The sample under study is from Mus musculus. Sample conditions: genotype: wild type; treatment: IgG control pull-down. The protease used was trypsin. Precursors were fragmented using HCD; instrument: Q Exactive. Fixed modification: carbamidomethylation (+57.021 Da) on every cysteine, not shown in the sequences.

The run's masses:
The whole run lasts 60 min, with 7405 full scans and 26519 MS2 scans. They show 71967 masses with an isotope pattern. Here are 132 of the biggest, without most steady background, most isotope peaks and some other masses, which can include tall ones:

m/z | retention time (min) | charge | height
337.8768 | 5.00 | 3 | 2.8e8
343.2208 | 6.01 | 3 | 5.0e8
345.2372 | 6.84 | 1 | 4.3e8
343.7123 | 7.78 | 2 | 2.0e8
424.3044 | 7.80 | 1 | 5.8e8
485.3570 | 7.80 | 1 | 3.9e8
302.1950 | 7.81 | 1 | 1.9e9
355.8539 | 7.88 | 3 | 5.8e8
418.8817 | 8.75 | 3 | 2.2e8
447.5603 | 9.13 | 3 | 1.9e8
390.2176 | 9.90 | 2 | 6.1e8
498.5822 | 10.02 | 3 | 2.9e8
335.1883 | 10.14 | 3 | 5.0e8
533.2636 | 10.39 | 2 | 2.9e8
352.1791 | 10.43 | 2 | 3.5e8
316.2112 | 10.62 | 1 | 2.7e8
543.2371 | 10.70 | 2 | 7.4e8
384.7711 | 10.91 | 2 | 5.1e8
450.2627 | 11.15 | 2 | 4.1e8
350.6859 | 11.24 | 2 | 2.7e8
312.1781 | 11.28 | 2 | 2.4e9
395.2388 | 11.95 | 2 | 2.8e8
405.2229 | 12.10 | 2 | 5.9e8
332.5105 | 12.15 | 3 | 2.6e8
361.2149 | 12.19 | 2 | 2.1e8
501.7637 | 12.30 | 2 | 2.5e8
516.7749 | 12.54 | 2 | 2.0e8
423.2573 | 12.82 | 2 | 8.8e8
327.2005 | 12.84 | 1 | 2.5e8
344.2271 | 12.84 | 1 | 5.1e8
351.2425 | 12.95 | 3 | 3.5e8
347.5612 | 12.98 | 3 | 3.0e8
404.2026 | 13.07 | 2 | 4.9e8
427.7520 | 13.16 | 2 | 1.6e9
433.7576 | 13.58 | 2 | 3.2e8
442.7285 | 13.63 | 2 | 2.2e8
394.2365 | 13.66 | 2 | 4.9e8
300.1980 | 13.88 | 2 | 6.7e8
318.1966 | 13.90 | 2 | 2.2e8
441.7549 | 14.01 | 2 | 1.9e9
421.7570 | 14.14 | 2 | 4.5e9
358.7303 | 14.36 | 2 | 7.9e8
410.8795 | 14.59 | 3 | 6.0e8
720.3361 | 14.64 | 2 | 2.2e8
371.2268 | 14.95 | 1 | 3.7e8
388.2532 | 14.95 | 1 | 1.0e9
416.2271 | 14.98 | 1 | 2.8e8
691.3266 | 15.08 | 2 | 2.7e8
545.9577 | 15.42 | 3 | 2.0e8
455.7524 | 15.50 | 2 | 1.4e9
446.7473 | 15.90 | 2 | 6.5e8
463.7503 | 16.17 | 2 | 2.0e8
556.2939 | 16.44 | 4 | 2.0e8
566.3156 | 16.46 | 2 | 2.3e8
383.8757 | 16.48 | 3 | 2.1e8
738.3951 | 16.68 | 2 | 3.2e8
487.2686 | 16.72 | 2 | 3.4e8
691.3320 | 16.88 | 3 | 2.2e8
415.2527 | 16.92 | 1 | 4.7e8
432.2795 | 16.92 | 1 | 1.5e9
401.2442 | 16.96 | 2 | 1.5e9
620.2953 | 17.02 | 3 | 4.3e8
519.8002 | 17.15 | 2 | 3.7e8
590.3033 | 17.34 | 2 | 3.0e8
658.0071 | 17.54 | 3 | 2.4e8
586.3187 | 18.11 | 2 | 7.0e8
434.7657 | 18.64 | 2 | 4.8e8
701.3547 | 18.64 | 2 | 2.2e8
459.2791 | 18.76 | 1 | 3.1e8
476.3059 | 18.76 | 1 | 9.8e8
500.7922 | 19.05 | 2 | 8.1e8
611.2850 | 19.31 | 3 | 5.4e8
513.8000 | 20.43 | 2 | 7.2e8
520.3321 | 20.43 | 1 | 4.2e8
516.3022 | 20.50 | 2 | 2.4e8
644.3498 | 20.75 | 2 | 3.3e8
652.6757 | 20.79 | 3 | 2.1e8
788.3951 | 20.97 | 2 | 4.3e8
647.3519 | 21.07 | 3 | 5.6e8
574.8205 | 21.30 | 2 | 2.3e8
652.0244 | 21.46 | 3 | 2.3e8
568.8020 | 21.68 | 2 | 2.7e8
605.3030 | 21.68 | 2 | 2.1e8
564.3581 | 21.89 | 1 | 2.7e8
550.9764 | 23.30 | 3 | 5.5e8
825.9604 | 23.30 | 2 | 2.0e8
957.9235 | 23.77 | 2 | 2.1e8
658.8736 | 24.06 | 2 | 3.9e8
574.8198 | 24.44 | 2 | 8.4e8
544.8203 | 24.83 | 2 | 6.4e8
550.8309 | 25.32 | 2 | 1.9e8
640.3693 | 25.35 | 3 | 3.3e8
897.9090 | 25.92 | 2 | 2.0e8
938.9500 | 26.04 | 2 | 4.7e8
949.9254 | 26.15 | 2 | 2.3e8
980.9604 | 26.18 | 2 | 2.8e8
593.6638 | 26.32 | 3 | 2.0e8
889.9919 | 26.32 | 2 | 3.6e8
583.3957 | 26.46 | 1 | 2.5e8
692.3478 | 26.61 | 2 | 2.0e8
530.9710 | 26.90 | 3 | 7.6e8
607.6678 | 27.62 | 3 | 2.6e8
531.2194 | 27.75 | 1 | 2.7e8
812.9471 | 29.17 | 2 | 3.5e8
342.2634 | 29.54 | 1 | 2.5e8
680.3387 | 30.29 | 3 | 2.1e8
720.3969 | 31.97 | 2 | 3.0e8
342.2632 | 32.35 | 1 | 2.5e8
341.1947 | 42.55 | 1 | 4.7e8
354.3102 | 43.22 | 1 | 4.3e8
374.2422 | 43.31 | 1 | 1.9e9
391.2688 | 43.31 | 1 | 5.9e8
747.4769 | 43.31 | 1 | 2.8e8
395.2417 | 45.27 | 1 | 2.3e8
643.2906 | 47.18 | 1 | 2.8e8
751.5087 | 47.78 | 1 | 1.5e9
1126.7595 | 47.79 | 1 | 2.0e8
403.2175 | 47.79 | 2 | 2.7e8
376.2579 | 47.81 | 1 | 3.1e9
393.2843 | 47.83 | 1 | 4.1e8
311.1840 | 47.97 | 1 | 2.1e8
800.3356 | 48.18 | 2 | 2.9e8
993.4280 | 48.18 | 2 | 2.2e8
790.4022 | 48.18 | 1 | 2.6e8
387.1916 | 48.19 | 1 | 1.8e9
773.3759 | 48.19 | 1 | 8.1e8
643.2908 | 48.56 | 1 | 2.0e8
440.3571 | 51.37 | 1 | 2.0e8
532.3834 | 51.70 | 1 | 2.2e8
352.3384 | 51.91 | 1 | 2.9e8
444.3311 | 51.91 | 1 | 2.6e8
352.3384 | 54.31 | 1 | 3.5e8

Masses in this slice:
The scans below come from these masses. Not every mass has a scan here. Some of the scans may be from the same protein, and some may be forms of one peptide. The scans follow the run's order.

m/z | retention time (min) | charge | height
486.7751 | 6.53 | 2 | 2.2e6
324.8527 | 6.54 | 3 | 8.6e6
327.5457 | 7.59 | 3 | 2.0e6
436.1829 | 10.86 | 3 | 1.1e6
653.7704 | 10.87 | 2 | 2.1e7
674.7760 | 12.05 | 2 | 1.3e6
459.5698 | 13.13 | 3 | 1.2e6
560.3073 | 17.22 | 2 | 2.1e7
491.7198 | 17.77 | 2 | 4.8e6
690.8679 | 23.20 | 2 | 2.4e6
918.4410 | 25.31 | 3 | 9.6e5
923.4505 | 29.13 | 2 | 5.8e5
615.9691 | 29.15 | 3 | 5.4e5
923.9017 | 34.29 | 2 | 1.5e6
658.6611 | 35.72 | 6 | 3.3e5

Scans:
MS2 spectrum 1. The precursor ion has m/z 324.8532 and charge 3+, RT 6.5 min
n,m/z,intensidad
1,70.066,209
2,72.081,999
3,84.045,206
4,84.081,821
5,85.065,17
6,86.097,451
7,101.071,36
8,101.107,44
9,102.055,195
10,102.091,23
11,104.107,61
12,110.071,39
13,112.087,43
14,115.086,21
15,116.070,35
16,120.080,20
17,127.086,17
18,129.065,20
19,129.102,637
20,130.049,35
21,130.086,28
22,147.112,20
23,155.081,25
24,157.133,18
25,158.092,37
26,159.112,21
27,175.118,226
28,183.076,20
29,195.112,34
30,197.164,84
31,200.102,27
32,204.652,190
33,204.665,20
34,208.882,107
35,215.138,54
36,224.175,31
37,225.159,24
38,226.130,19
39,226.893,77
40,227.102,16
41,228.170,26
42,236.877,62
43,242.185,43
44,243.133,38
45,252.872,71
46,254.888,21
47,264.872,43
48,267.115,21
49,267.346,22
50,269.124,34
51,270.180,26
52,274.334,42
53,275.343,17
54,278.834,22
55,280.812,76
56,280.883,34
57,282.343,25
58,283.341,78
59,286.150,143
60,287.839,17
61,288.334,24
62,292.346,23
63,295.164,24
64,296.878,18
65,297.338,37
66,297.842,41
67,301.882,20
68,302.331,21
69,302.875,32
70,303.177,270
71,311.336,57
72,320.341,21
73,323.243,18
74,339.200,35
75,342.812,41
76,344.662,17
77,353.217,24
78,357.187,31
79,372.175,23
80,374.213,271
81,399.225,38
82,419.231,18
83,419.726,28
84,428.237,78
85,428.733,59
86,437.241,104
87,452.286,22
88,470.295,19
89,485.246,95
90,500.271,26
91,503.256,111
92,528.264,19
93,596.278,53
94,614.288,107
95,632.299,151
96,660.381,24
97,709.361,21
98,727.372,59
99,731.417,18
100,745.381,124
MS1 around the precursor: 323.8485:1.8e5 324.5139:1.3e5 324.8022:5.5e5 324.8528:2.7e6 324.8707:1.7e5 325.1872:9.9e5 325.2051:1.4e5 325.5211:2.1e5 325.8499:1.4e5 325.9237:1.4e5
Fragment ions: 175.118 is y1, 303.177 is y2, 374.213 is y3, 503.256 is y4, 632.299 is y5, 745.381 is y6, 437.241 is y7^2, 228.170 is b2, 470.295 is b4, 158.092 is y1-17, 286.150 is y2-17, 357.187 is y3-17, 485.246 is y4-18, 614.288 is y5-18, 727.372 is y6-18, 428.237 is y7-18^2, 428.733 is y7-17^2, 323.243 is b3-18, 452.286 is b4-18, 200.102 is internal AQ, 215.138 is internal LE-28, 242.185 is internal KL, 243.133 is internal LE, 372.175 is internal LEE, 500.271 is internal KLEE, 72.081 is imm. V, 84.045 is imm. E-18, 84.081 is imm. K-17, 86.097 is imm. L/I, 101.071 is imm. Q, 101.107 is imm. K, 102.055 is imm. E, 112.087 is imm. R-17
Putative peptide: VKLEEAQR
Posterior probability: 99%

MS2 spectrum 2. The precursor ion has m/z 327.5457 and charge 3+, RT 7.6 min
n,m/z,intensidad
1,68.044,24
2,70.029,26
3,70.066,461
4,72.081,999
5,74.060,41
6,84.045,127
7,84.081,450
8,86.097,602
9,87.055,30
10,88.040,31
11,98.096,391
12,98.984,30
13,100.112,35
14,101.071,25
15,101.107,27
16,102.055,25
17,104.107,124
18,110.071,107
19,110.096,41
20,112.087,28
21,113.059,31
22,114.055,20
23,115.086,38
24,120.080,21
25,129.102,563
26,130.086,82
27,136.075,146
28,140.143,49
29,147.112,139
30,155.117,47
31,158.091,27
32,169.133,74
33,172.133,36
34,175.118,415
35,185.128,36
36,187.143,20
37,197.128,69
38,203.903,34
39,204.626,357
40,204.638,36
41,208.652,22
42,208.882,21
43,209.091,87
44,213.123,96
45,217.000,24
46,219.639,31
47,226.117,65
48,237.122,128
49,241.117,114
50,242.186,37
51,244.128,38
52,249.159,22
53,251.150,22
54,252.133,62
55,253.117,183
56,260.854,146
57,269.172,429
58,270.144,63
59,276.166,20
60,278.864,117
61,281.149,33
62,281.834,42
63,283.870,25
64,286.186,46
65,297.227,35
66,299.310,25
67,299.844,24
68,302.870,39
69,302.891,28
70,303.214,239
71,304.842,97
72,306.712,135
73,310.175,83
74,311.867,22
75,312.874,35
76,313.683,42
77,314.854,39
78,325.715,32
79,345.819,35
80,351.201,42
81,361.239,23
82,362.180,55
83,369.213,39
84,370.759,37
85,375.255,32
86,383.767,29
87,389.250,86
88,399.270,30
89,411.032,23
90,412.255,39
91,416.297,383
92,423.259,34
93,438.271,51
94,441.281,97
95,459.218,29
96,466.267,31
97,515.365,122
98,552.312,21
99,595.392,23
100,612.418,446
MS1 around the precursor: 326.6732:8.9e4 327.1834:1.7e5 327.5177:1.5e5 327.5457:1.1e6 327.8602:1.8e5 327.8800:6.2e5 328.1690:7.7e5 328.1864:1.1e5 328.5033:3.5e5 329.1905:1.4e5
Fragment ions: 175.118 is y1, 612.418 is y5, 306.712 is y5^2, 370.759 is y6^2, 241.117 is b2, 369.213 is b3, 249.159 is b4^2, 158.091 is y1-17, 595.392 is y5-17, 351.201 is b3-18, 98.096 is a1, 213.123 is a2, 70.066 is imm. P, 72.081 is imm. V, 84.081 is imm. K-17, 86.097 is imm. L/I, 88.040 is imm. D, 101.107 is imm. K, 112.087 is imm. R-17
Putative peptide: [+26.0157]-VDKKIVPR
Posterior probability: 40%

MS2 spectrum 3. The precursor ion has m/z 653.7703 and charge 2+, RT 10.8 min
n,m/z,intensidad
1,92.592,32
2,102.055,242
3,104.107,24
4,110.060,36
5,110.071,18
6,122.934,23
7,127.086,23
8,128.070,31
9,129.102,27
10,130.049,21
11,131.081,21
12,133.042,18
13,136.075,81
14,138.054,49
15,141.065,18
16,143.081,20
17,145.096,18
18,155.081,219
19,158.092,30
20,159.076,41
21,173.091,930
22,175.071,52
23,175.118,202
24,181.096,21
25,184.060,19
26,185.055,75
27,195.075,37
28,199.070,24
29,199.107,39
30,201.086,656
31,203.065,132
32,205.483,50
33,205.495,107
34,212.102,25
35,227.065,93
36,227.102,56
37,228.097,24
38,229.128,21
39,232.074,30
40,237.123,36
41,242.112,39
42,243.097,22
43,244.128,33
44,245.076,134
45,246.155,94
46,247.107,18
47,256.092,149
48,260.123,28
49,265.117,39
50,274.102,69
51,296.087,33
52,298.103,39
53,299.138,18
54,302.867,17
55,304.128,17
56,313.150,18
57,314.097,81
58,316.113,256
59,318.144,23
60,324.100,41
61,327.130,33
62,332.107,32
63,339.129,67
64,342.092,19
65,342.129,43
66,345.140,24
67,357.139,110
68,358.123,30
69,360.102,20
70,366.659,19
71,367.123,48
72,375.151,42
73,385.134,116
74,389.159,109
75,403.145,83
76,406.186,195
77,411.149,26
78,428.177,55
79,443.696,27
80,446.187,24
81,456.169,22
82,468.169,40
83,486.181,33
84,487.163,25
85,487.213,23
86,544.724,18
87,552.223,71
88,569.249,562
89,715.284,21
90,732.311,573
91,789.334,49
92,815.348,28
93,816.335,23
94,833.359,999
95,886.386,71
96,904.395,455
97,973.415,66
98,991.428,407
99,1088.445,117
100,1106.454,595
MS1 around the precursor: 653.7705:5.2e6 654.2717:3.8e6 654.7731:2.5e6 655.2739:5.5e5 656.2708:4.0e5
Fragment ions: 175.118 is y1, 246.155 is y2, 406.186 is y3, 569.249 is y4, 732.311 is y5, 366.659 is y5^2, 833.359 is y6, 904.395 is y7, 991.428 is y8, 1106.454 is y9, 201.086 is b2, 316.113 is b3, 403.145 is b4, 158.092 is y1-17, 229.128 is y2-17, 389.159 is y3-17, 552.223 is y4-17, 715.284 is y5-17, 815.348 is y6-18, 816.335 is y6-17, 886.386 is y7-18, 443.696 is y7-18^2, 973.415 is y8-18, 487.213 is y8-18^2, 1088.445 is y9-18, 544.724 is y9-18^2, 298.103 is b3-18, 385.134 is b4-18, 456.169 is b5-18, 173.091 is a2, 375.151 is a4, 131.081 is internal SA-28, 141.065 is internal SA-18, 159.076 is internal SA, 175.071 is internal DS-28, 185.055 is internal DS-18, 203.065 is internal DS, 227.065 is internal ED-18, 232.074 is internal CA, 237.123 is internal TY-28, 242.112 is internal SAT-18, 245.076 is internal ED, 247.107 is internal TY-18, 256.092 is internal DSA-18, 260.123 is internal SAT, 265.117 is internal TY, 274.102 is internal DSA, 299.138 is internal YY-28, 314.097 is internal EDS-18, 324.100 is internal YC, 327.130 is internal YY, 332.107 is internal EDS, 428.177 is internal TYY, 487.163 is internal YYC, 102.055 is imm. E, 133.042 is imm. C(cam), 136.075 is imm. Y
Putative peptide: AEDSATYYCAR
Posterior probability: 99%

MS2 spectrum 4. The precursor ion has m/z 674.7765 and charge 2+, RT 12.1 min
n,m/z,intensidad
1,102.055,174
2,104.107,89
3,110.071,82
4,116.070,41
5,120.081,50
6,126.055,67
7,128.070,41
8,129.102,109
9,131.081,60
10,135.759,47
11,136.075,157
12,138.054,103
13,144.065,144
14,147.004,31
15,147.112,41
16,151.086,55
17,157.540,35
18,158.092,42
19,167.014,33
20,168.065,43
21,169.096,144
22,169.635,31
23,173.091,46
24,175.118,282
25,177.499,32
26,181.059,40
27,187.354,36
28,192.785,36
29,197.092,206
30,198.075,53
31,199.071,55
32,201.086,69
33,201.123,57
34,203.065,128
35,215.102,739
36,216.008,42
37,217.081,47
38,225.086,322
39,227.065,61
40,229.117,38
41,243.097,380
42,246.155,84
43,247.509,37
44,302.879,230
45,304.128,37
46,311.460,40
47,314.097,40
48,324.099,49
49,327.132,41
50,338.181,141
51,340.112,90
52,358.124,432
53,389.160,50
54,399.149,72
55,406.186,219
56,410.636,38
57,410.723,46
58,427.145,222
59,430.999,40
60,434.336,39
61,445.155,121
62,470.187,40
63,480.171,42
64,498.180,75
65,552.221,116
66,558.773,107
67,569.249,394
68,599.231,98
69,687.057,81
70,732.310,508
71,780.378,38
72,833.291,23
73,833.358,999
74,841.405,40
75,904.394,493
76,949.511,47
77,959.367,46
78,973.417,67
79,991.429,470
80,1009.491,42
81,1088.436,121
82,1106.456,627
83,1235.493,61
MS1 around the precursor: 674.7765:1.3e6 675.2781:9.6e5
Against scan 3, this peptide measures about 42.01 Da heavier. The peaks in common include scan 3's y2, y3, y4, y5, y6, y7, y8 and y9. Shifted by that mass: that scan's b2 to 243.097, b3 to 358.124, b4 to 445.155.
Fragment ions: 175.118 is y1, 246.155 is y2, 406.186 is y3, 569.249 is y4, 732.310 is y5, 833.358 is y6, 904.394 is y7, 991.429 is y8, 1106.456 is y9, 1235.493 is y10, 243.097 is b2, 358.124 is b3, 445.155 is b4, 158.092 is y1-17, 389.160 is y3-17, 552.221 is y4-17, 973.417 is y8-18, 1088.436 is y9-18, 225.086 is b2-18, 340.112 is b3-18, 427.145 is b4-18, 498.180 is b5-18, 599.231 is b6-18, 215.102 is a2, 173.091 is internal AT, 203.065 is internal DS, 324.099 is internal YC, 327.132 is internal YY, 102.055 is imm. E, 136.075 is imm. Y
Putative peptide: [+42.0106]-AEDSATYYCAR
Posterior probability: 85%

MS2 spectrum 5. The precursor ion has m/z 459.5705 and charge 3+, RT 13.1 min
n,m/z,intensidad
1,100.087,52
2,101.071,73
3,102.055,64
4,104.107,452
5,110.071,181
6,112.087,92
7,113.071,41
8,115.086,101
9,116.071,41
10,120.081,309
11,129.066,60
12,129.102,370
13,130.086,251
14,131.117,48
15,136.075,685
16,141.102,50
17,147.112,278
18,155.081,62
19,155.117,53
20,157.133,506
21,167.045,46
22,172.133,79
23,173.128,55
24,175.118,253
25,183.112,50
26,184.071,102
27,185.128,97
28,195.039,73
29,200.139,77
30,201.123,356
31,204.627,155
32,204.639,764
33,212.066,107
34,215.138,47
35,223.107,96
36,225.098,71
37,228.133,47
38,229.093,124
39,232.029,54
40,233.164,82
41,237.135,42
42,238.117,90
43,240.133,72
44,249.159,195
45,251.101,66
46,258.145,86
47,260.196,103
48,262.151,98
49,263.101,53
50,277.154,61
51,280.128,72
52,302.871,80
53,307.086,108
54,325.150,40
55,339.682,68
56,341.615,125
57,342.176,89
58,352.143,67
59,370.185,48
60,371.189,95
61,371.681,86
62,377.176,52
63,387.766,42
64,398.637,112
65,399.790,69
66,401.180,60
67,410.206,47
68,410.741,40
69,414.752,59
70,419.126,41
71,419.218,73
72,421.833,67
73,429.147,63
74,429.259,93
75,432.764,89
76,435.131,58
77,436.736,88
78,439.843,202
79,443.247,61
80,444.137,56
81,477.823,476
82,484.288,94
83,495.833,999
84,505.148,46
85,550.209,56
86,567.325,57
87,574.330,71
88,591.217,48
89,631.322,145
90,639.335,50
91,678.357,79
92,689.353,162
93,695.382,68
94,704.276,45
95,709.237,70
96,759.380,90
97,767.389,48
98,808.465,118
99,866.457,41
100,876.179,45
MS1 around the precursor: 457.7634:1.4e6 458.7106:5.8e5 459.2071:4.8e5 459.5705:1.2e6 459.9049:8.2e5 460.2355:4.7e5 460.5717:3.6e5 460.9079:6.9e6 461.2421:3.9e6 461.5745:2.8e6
Fragment ions: 147.112 is y1, 260.196 is y2, 484.288 is y4, 631.322 is y5, 759.380 is y6, 436.736 is y7^2, 229.093 is b2, 342.176 is b3, 129.102 is y1-18, 130.086 is y1-17, 567.325 is y5-64, 695.382 is y6-64, 371.189 is y6-18^2, 371.681 is y6-17^2, 808.465 is y7-64, 212.066 is b2-17, 325.150 is b3-17, 101.071 is imm. Q, 110.071 is imm. H, 136.075 is imm. Y
Putative peptide: NNLYLQM[+15.9949]SHLK
Posterior probability: 99%

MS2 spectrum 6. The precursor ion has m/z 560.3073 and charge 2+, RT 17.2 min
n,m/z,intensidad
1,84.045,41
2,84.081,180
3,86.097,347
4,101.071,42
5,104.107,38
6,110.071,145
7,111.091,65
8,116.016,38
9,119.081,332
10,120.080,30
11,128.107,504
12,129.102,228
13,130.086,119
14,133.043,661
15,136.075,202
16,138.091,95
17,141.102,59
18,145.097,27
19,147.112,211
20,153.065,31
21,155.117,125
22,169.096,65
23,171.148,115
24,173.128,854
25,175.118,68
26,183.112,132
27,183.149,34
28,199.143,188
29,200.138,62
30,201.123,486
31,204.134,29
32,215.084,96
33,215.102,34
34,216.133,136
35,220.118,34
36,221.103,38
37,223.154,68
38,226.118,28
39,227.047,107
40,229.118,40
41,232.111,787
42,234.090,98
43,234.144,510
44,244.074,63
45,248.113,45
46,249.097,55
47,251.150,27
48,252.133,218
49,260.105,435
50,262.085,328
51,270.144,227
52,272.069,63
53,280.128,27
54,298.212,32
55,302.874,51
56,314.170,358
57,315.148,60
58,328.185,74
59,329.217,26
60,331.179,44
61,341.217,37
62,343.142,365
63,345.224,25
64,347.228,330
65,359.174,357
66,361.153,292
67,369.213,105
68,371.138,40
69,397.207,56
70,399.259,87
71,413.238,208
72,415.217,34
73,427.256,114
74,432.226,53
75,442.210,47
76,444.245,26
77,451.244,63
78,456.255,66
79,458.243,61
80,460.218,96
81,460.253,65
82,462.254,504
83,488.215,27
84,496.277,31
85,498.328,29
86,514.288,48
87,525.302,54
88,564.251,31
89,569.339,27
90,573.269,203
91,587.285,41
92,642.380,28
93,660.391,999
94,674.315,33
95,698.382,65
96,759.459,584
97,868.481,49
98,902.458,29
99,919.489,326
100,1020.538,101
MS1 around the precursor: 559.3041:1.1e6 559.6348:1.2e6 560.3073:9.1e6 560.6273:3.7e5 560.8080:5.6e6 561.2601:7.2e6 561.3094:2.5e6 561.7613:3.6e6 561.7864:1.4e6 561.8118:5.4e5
Fragment ions: 147.112 is y1, 234.144 is y2, 347.228 is y3, 462.254 is y4, 660.391 is y6, 759.459 is y7, 919.489 is y8, 1020.538 is y9, 201.123 is b2, 361.153 is b3, 460.218 is b4, 129.102 is y1-18, 130.086 is y1-17, 216.133 is y2-18, 329.217 is y3-18, 444.245 is y4-18, 642.380 is y6-18, 902.458 is y8-17, 451.244 is y8-18^2, 183.112 is b2-18, 343.142 is b3-18, 442.210 is b4-18, 173.128 is a2, 432.226 is a4, 171.148 is internal VV-28, 199.143 is internal VV, 215.102 is internal VD, 229.118 is internal DI, 232.111 is internal CV-28, 234.090 is internal TC-28, 244.074 is internal TC-18, 260.105 is internal CV, 262.085 is internal TC, 298.212 is internal VVV, 314.170 is internal VVD, 328.185 is internal VDI, 359.174 is internal CVV, 413.238 is internal VVVD, 415.217 is internal VDIS, 427.256 is internal VVDI, 458.243 is internal CVVV, 84.081 is imm. K-17, 86.097 is imm. L/I, 133.043 is imm. C(cam)
Putative peptide: VTCVVVDISK
Posterior probability: 99%

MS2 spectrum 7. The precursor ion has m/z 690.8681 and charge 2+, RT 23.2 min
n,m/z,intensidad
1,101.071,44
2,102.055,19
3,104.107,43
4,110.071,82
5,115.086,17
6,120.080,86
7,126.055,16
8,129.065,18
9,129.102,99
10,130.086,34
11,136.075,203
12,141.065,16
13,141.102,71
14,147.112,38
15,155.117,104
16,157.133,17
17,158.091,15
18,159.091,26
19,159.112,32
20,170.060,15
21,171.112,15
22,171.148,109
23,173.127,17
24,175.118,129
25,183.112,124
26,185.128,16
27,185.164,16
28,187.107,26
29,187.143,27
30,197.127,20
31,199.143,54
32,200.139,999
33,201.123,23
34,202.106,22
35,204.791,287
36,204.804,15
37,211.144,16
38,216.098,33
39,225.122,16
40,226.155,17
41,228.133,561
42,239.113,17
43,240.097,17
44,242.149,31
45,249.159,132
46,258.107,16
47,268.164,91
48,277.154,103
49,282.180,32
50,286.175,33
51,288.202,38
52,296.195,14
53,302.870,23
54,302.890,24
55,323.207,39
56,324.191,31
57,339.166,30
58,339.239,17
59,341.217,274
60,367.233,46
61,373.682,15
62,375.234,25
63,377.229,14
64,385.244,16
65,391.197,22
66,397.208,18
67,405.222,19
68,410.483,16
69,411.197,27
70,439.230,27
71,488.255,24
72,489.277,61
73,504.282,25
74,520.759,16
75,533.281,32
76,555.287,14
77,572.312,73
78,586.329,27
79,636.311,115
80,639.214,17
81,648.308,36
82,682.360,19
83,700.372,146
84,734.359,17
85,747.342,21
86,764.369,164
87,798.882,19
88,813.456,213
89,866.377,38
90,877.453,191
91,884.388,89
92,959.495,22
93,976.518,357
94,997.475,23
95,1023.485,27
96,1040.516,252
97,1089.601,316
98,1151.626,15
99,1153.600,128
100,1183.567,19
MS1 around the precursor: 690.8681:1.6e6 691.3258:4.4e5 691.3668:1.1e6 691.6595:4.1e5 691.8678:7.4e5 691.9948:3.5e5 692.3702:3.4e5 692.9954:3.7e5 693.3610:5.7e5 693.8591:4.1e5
Fragment ions: 175.118 is y1, 288.202 is y2, 375.234 is y3, 489.277 is y4, 636.311 is y5, 764.369 is y6, 877.453 is y7, 439.230 is y7^2, 1040.516 is y8, 520.759 is y8^2, 1153.600 is y9, 228.133 is b2, 341.217 is b3, 504.282 is b4, 158.091 is y1-17, 572.312 is y5-64, 700.372 is y6-64, 747.342 is y6-17, 373.682 is y6-18^2, 813.456 is y7-64, 976.518 is y8-64, 1023.485 is y8-17, 1089.601 is y9-64, 323.207 is b3-18, 324.191 is b3-17, 200.139 is a2, 682.360 is prec-17^2, 173.127 is internal SL-28, 183.112 is internal SL-18, 201.123 is internal SL, 242.149 is internal LQ, 249.159 is internal LY-28, 277.154 is internal LY, 101.071 is imm. Q, 136.075 is imm. Y
Putative peptide: NLLYLQM[+15.9949]NSLR
Posterior probability: 99%

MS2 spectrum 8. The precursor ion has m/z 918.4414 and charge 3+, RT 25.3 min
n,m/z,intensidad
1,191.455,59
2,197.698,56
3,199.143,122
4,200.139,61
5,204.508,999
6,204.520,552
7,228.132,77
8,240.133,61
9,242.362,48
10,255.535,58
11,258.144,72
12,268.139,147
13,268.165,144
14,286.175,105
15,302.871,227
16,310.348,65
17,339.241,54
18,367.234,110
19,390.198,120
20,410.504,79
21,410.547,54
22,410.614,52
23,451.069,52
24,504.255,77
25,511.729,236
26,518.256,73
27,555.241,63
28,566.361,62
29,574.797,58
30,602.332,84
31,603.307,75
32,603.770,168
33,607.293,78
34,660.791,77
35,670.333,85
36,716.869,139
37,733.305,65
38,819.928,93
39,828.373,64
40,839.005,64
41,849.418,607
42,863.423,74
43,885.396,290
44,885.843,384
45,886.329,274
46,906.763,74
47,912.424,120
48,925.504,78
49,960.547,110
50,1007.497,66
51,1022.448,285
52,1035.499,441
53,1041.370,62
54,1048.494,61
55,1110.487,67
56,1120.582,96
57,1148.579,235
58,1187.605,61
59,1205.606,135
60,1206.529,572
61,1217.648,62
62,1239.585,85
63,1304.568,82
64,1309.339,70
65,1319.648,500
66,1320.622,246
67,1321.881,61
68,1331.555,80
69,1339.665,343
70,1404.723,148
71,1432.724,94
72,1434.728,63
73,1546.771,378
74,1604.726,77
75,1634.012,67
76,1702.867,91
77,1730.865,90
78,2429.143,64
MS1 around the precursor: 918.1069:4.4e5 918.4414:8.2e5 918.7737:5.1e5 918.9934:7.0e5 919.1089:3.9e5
Fragment ions: 390.198 is y3, 1110.487 is y10, 268.139 is b2, 607.293 is b6, 849.418 is b8, 1035.499 is b9, 518.256 is b9^2, 1148.579 is b10, 574.797 is b10^2, 1205.606 is b11, 603.307 is b11^2, 1319.648 is b12, 1432.724 is b13, 716.869 is b13^2, 1546.771 is b14, 1730.865 is b16, 1239.585 is b23^2, 258.144 is y2-18, 1304.568 is y12-17, 1187.605 is b11-18, 1120.582 is a10, 1702.867 is a16, 912.424 is prec-18^3
Putative peptide: [-17.0265]-QRPGQGLEWIGNINPSNGNANYNEK
Posterior probability: 99%

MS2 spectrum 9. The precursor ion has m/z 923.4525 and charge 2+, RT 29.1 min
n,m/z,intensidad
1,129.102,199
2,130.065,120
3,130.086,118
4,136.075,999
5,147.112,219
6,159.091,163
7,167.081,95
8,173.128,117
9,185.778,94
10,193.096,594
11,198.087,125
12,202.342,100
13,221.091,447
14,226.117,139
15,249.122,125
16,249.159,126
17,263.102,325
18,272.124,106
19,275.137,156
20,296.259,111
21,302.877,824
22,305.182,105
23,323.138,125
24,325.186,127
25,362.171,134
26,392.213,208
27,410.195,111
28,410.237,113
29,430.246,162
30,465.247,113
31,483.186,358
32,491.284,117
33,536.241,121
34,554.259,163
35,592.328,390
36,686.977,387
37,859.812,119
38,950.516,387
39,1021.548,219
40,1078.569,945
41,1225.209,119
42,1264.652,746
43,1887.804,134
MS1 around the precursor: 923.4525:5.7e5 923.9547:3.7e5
Fragment ions: 147.112 is y1, 305.182 is y3, 392.213 is y4, 491.284 is y5, 592.328 is y6, 950.516 is y10, 1021.548 is y11, 1078.569 is y12, 1264.652 is y13, 221.091 is b2, 483.186 is b4, 129.102 is y1-18, 130.086 is y1-17, 193.096 is a2, 263.102 is internal FD, 362.171 is internal FDV, 136.075 is imm. Y, 159.091 is imm. W
Putative peptide: GYFDVWGAGTTVTVSSAK
Posterior probability: 99%

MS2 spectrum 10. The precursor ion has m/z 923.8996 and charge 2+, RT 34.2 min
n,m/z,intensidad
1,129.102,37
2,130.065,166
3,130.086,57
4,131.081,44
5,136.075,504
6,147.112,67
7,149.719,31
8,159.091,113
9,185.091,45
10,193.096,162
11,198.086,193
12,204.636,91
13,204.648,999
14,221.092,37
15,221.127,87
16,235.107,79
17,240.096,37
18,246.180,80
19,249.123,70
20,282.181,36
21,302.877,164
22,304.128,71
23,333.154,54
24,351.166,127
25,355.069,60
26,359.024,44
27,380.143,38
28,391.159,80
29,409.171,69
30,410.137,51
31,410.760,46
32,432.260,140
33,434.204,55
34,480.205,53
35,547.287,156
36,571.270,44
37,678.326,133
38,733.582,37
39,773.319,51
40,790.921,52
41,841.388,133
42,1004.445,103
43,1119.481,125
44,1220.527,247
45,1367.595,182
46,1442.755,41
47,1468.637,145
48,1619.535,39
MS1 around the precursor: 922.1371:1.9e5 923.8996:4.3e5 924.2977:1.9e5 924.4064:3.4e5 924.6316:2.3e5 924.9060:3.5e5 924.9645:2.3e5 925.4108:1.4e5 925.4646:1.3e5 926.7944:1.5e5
Fragment ions: 147.112 is y1, 246.180 is y2, 432.260 is y3, 547.287 is y4, 678.326 is y5, 841.388 is y6, 1004.445 is y7, 1119.481 is y8, 1220.527 is y9, 1367.595 is y10, 1468.637 is y11, 480.205 is b5, 129.102 is y1-18, 130.086 is y1-17, 198.086 is b3-18, 131.081 is a2, 193.096 is internal GY-28, 221.092 is internal GY, 221.127 is internal TF-28, 249.123 is internal TF, 380.143 is internal TDY, 409.171 is internal SGYT, 410.137 is internal YMN[+0.9840], 136.075 is imm. Y, 159.091 is imm. W
Putative peptide: ASGYTFTDYYMN[+0.9840]WVK
Posterior probability: 99%

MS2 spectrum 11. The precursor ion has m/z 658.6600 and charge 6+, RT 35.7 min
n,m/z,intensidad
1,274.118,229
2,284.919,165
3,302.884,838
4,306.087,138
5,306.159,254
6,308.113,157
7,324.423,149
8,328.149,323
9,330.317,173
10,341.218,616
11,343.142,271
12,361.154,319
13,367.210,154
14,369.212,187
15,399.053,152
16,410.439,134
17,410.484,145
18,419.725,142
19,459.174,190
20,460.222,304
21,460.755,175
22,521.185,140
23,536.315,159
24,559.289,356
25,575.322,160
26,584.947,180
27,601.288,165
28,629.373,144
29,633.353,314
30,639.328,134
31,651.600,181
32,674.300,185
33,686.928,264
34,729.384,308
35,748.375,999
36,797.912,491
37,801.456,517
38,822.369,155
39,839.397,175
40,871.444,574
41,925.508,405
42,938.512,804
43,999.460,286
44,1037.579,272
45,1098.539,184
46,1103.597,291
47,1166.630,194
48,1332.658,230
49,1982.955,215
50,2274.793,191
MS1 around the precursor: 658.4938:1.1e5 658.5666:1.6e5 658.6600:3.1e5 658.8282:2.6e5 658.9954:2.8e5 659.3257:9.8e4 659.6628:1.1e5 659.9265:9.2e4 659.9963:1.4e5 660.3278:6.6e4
Fragment ions: 629.373 is y5, 801.456 is y7, 938.512 is y8, 1037.579 is y9, 1166.630 is y10, 633.353 is y11^2, 748.375 is y13^2, 797.912 is y14^2, 871.444 is y15^2, 361.154 is b3, 460.222 is b4, 559.289 is b5, 460.755 is y8-18^2, 343.142 is b3-18, 274.118 is internal SW, 459.174 is internal DDVE
Putative peptide: VTCVVVDISKDDPEVQFSWFVDDVEVHTAQTKPR picked at isotope +1
Posterior probability: 85%

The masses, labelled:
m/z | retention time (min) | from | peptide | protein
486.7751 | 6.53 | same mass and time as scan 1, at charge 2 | VKLEEAQR | Myh6
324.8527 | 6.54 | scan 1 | VKLEEAQR | Myh6
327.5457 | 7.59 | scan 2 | [+26.0157]-VDKKIVPR (only a guess) | MAb 31C6 heavy chain (A0A0B6VMB2), if the peptide is right
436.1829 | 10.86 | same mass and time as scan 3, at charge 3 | AEDSATYYCAR | a variant or close relative of MAb 31C6 heavy chain (A0A0B6VMB2)
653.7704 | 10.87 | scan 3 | AEDSATYYCAR | a variant or close relative of MAb 31C6 heavy chain (A0A0B6VMB2)
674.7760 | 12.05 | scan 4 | [+42.0106]-AEDSATYYCAR | a variant or close relative of MAb 31C6 heavy chain (A0A0B6VMB2)
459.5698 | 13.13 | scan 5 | NNLYLQM[+15.9949]SHLK | Igh-VJ558
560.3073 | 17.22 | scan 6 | VTCVVVDISK | MAb 31C6 heavy chain (A0A0B6VMB2)
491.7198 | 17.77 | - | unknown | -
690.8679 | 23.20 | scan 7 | NLLYLQM[+15.9949]NSLR | Ighv16-1
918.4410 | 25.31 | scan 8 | [-17.0265]-QRPGQGLEWIGNINPSNGNANYNEK | a variant or close relative of MAb 31C6 heavy chain (A0A0B6VMB2)
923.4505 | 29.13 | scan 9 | GYFDVWGAGTTVTVSSAK | a variant or close relative of MAb 31C6 heavy chain (A0A0B6VMB2)
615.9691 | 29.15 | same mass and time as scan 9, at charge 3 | GYFDVWGAGTTVTVSSAK | a variant or close relative of MAb 31C6 heavy chain (A0A0B6VMB2)
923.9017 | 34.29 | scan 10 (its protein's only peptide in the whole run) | ASGYTFTDYYMN[+0.9840]WVK | Ighv1-26 (rests on one peptide)
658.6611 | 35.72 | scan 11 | VTCVVVDISKDDPEVQFSWFVDDVEVHTAQTKPR picked at isotope +1 | MAb 31C6 heavy chain (A0A0B6VMB2)

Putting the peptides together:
- Scans 3, 4, 6, 8, 9 and 11: 5 peptides of MAb 31C6 heavy chain (HC, A0A0B6VMB2) or of its close relatives. Scan 2 may belong here too.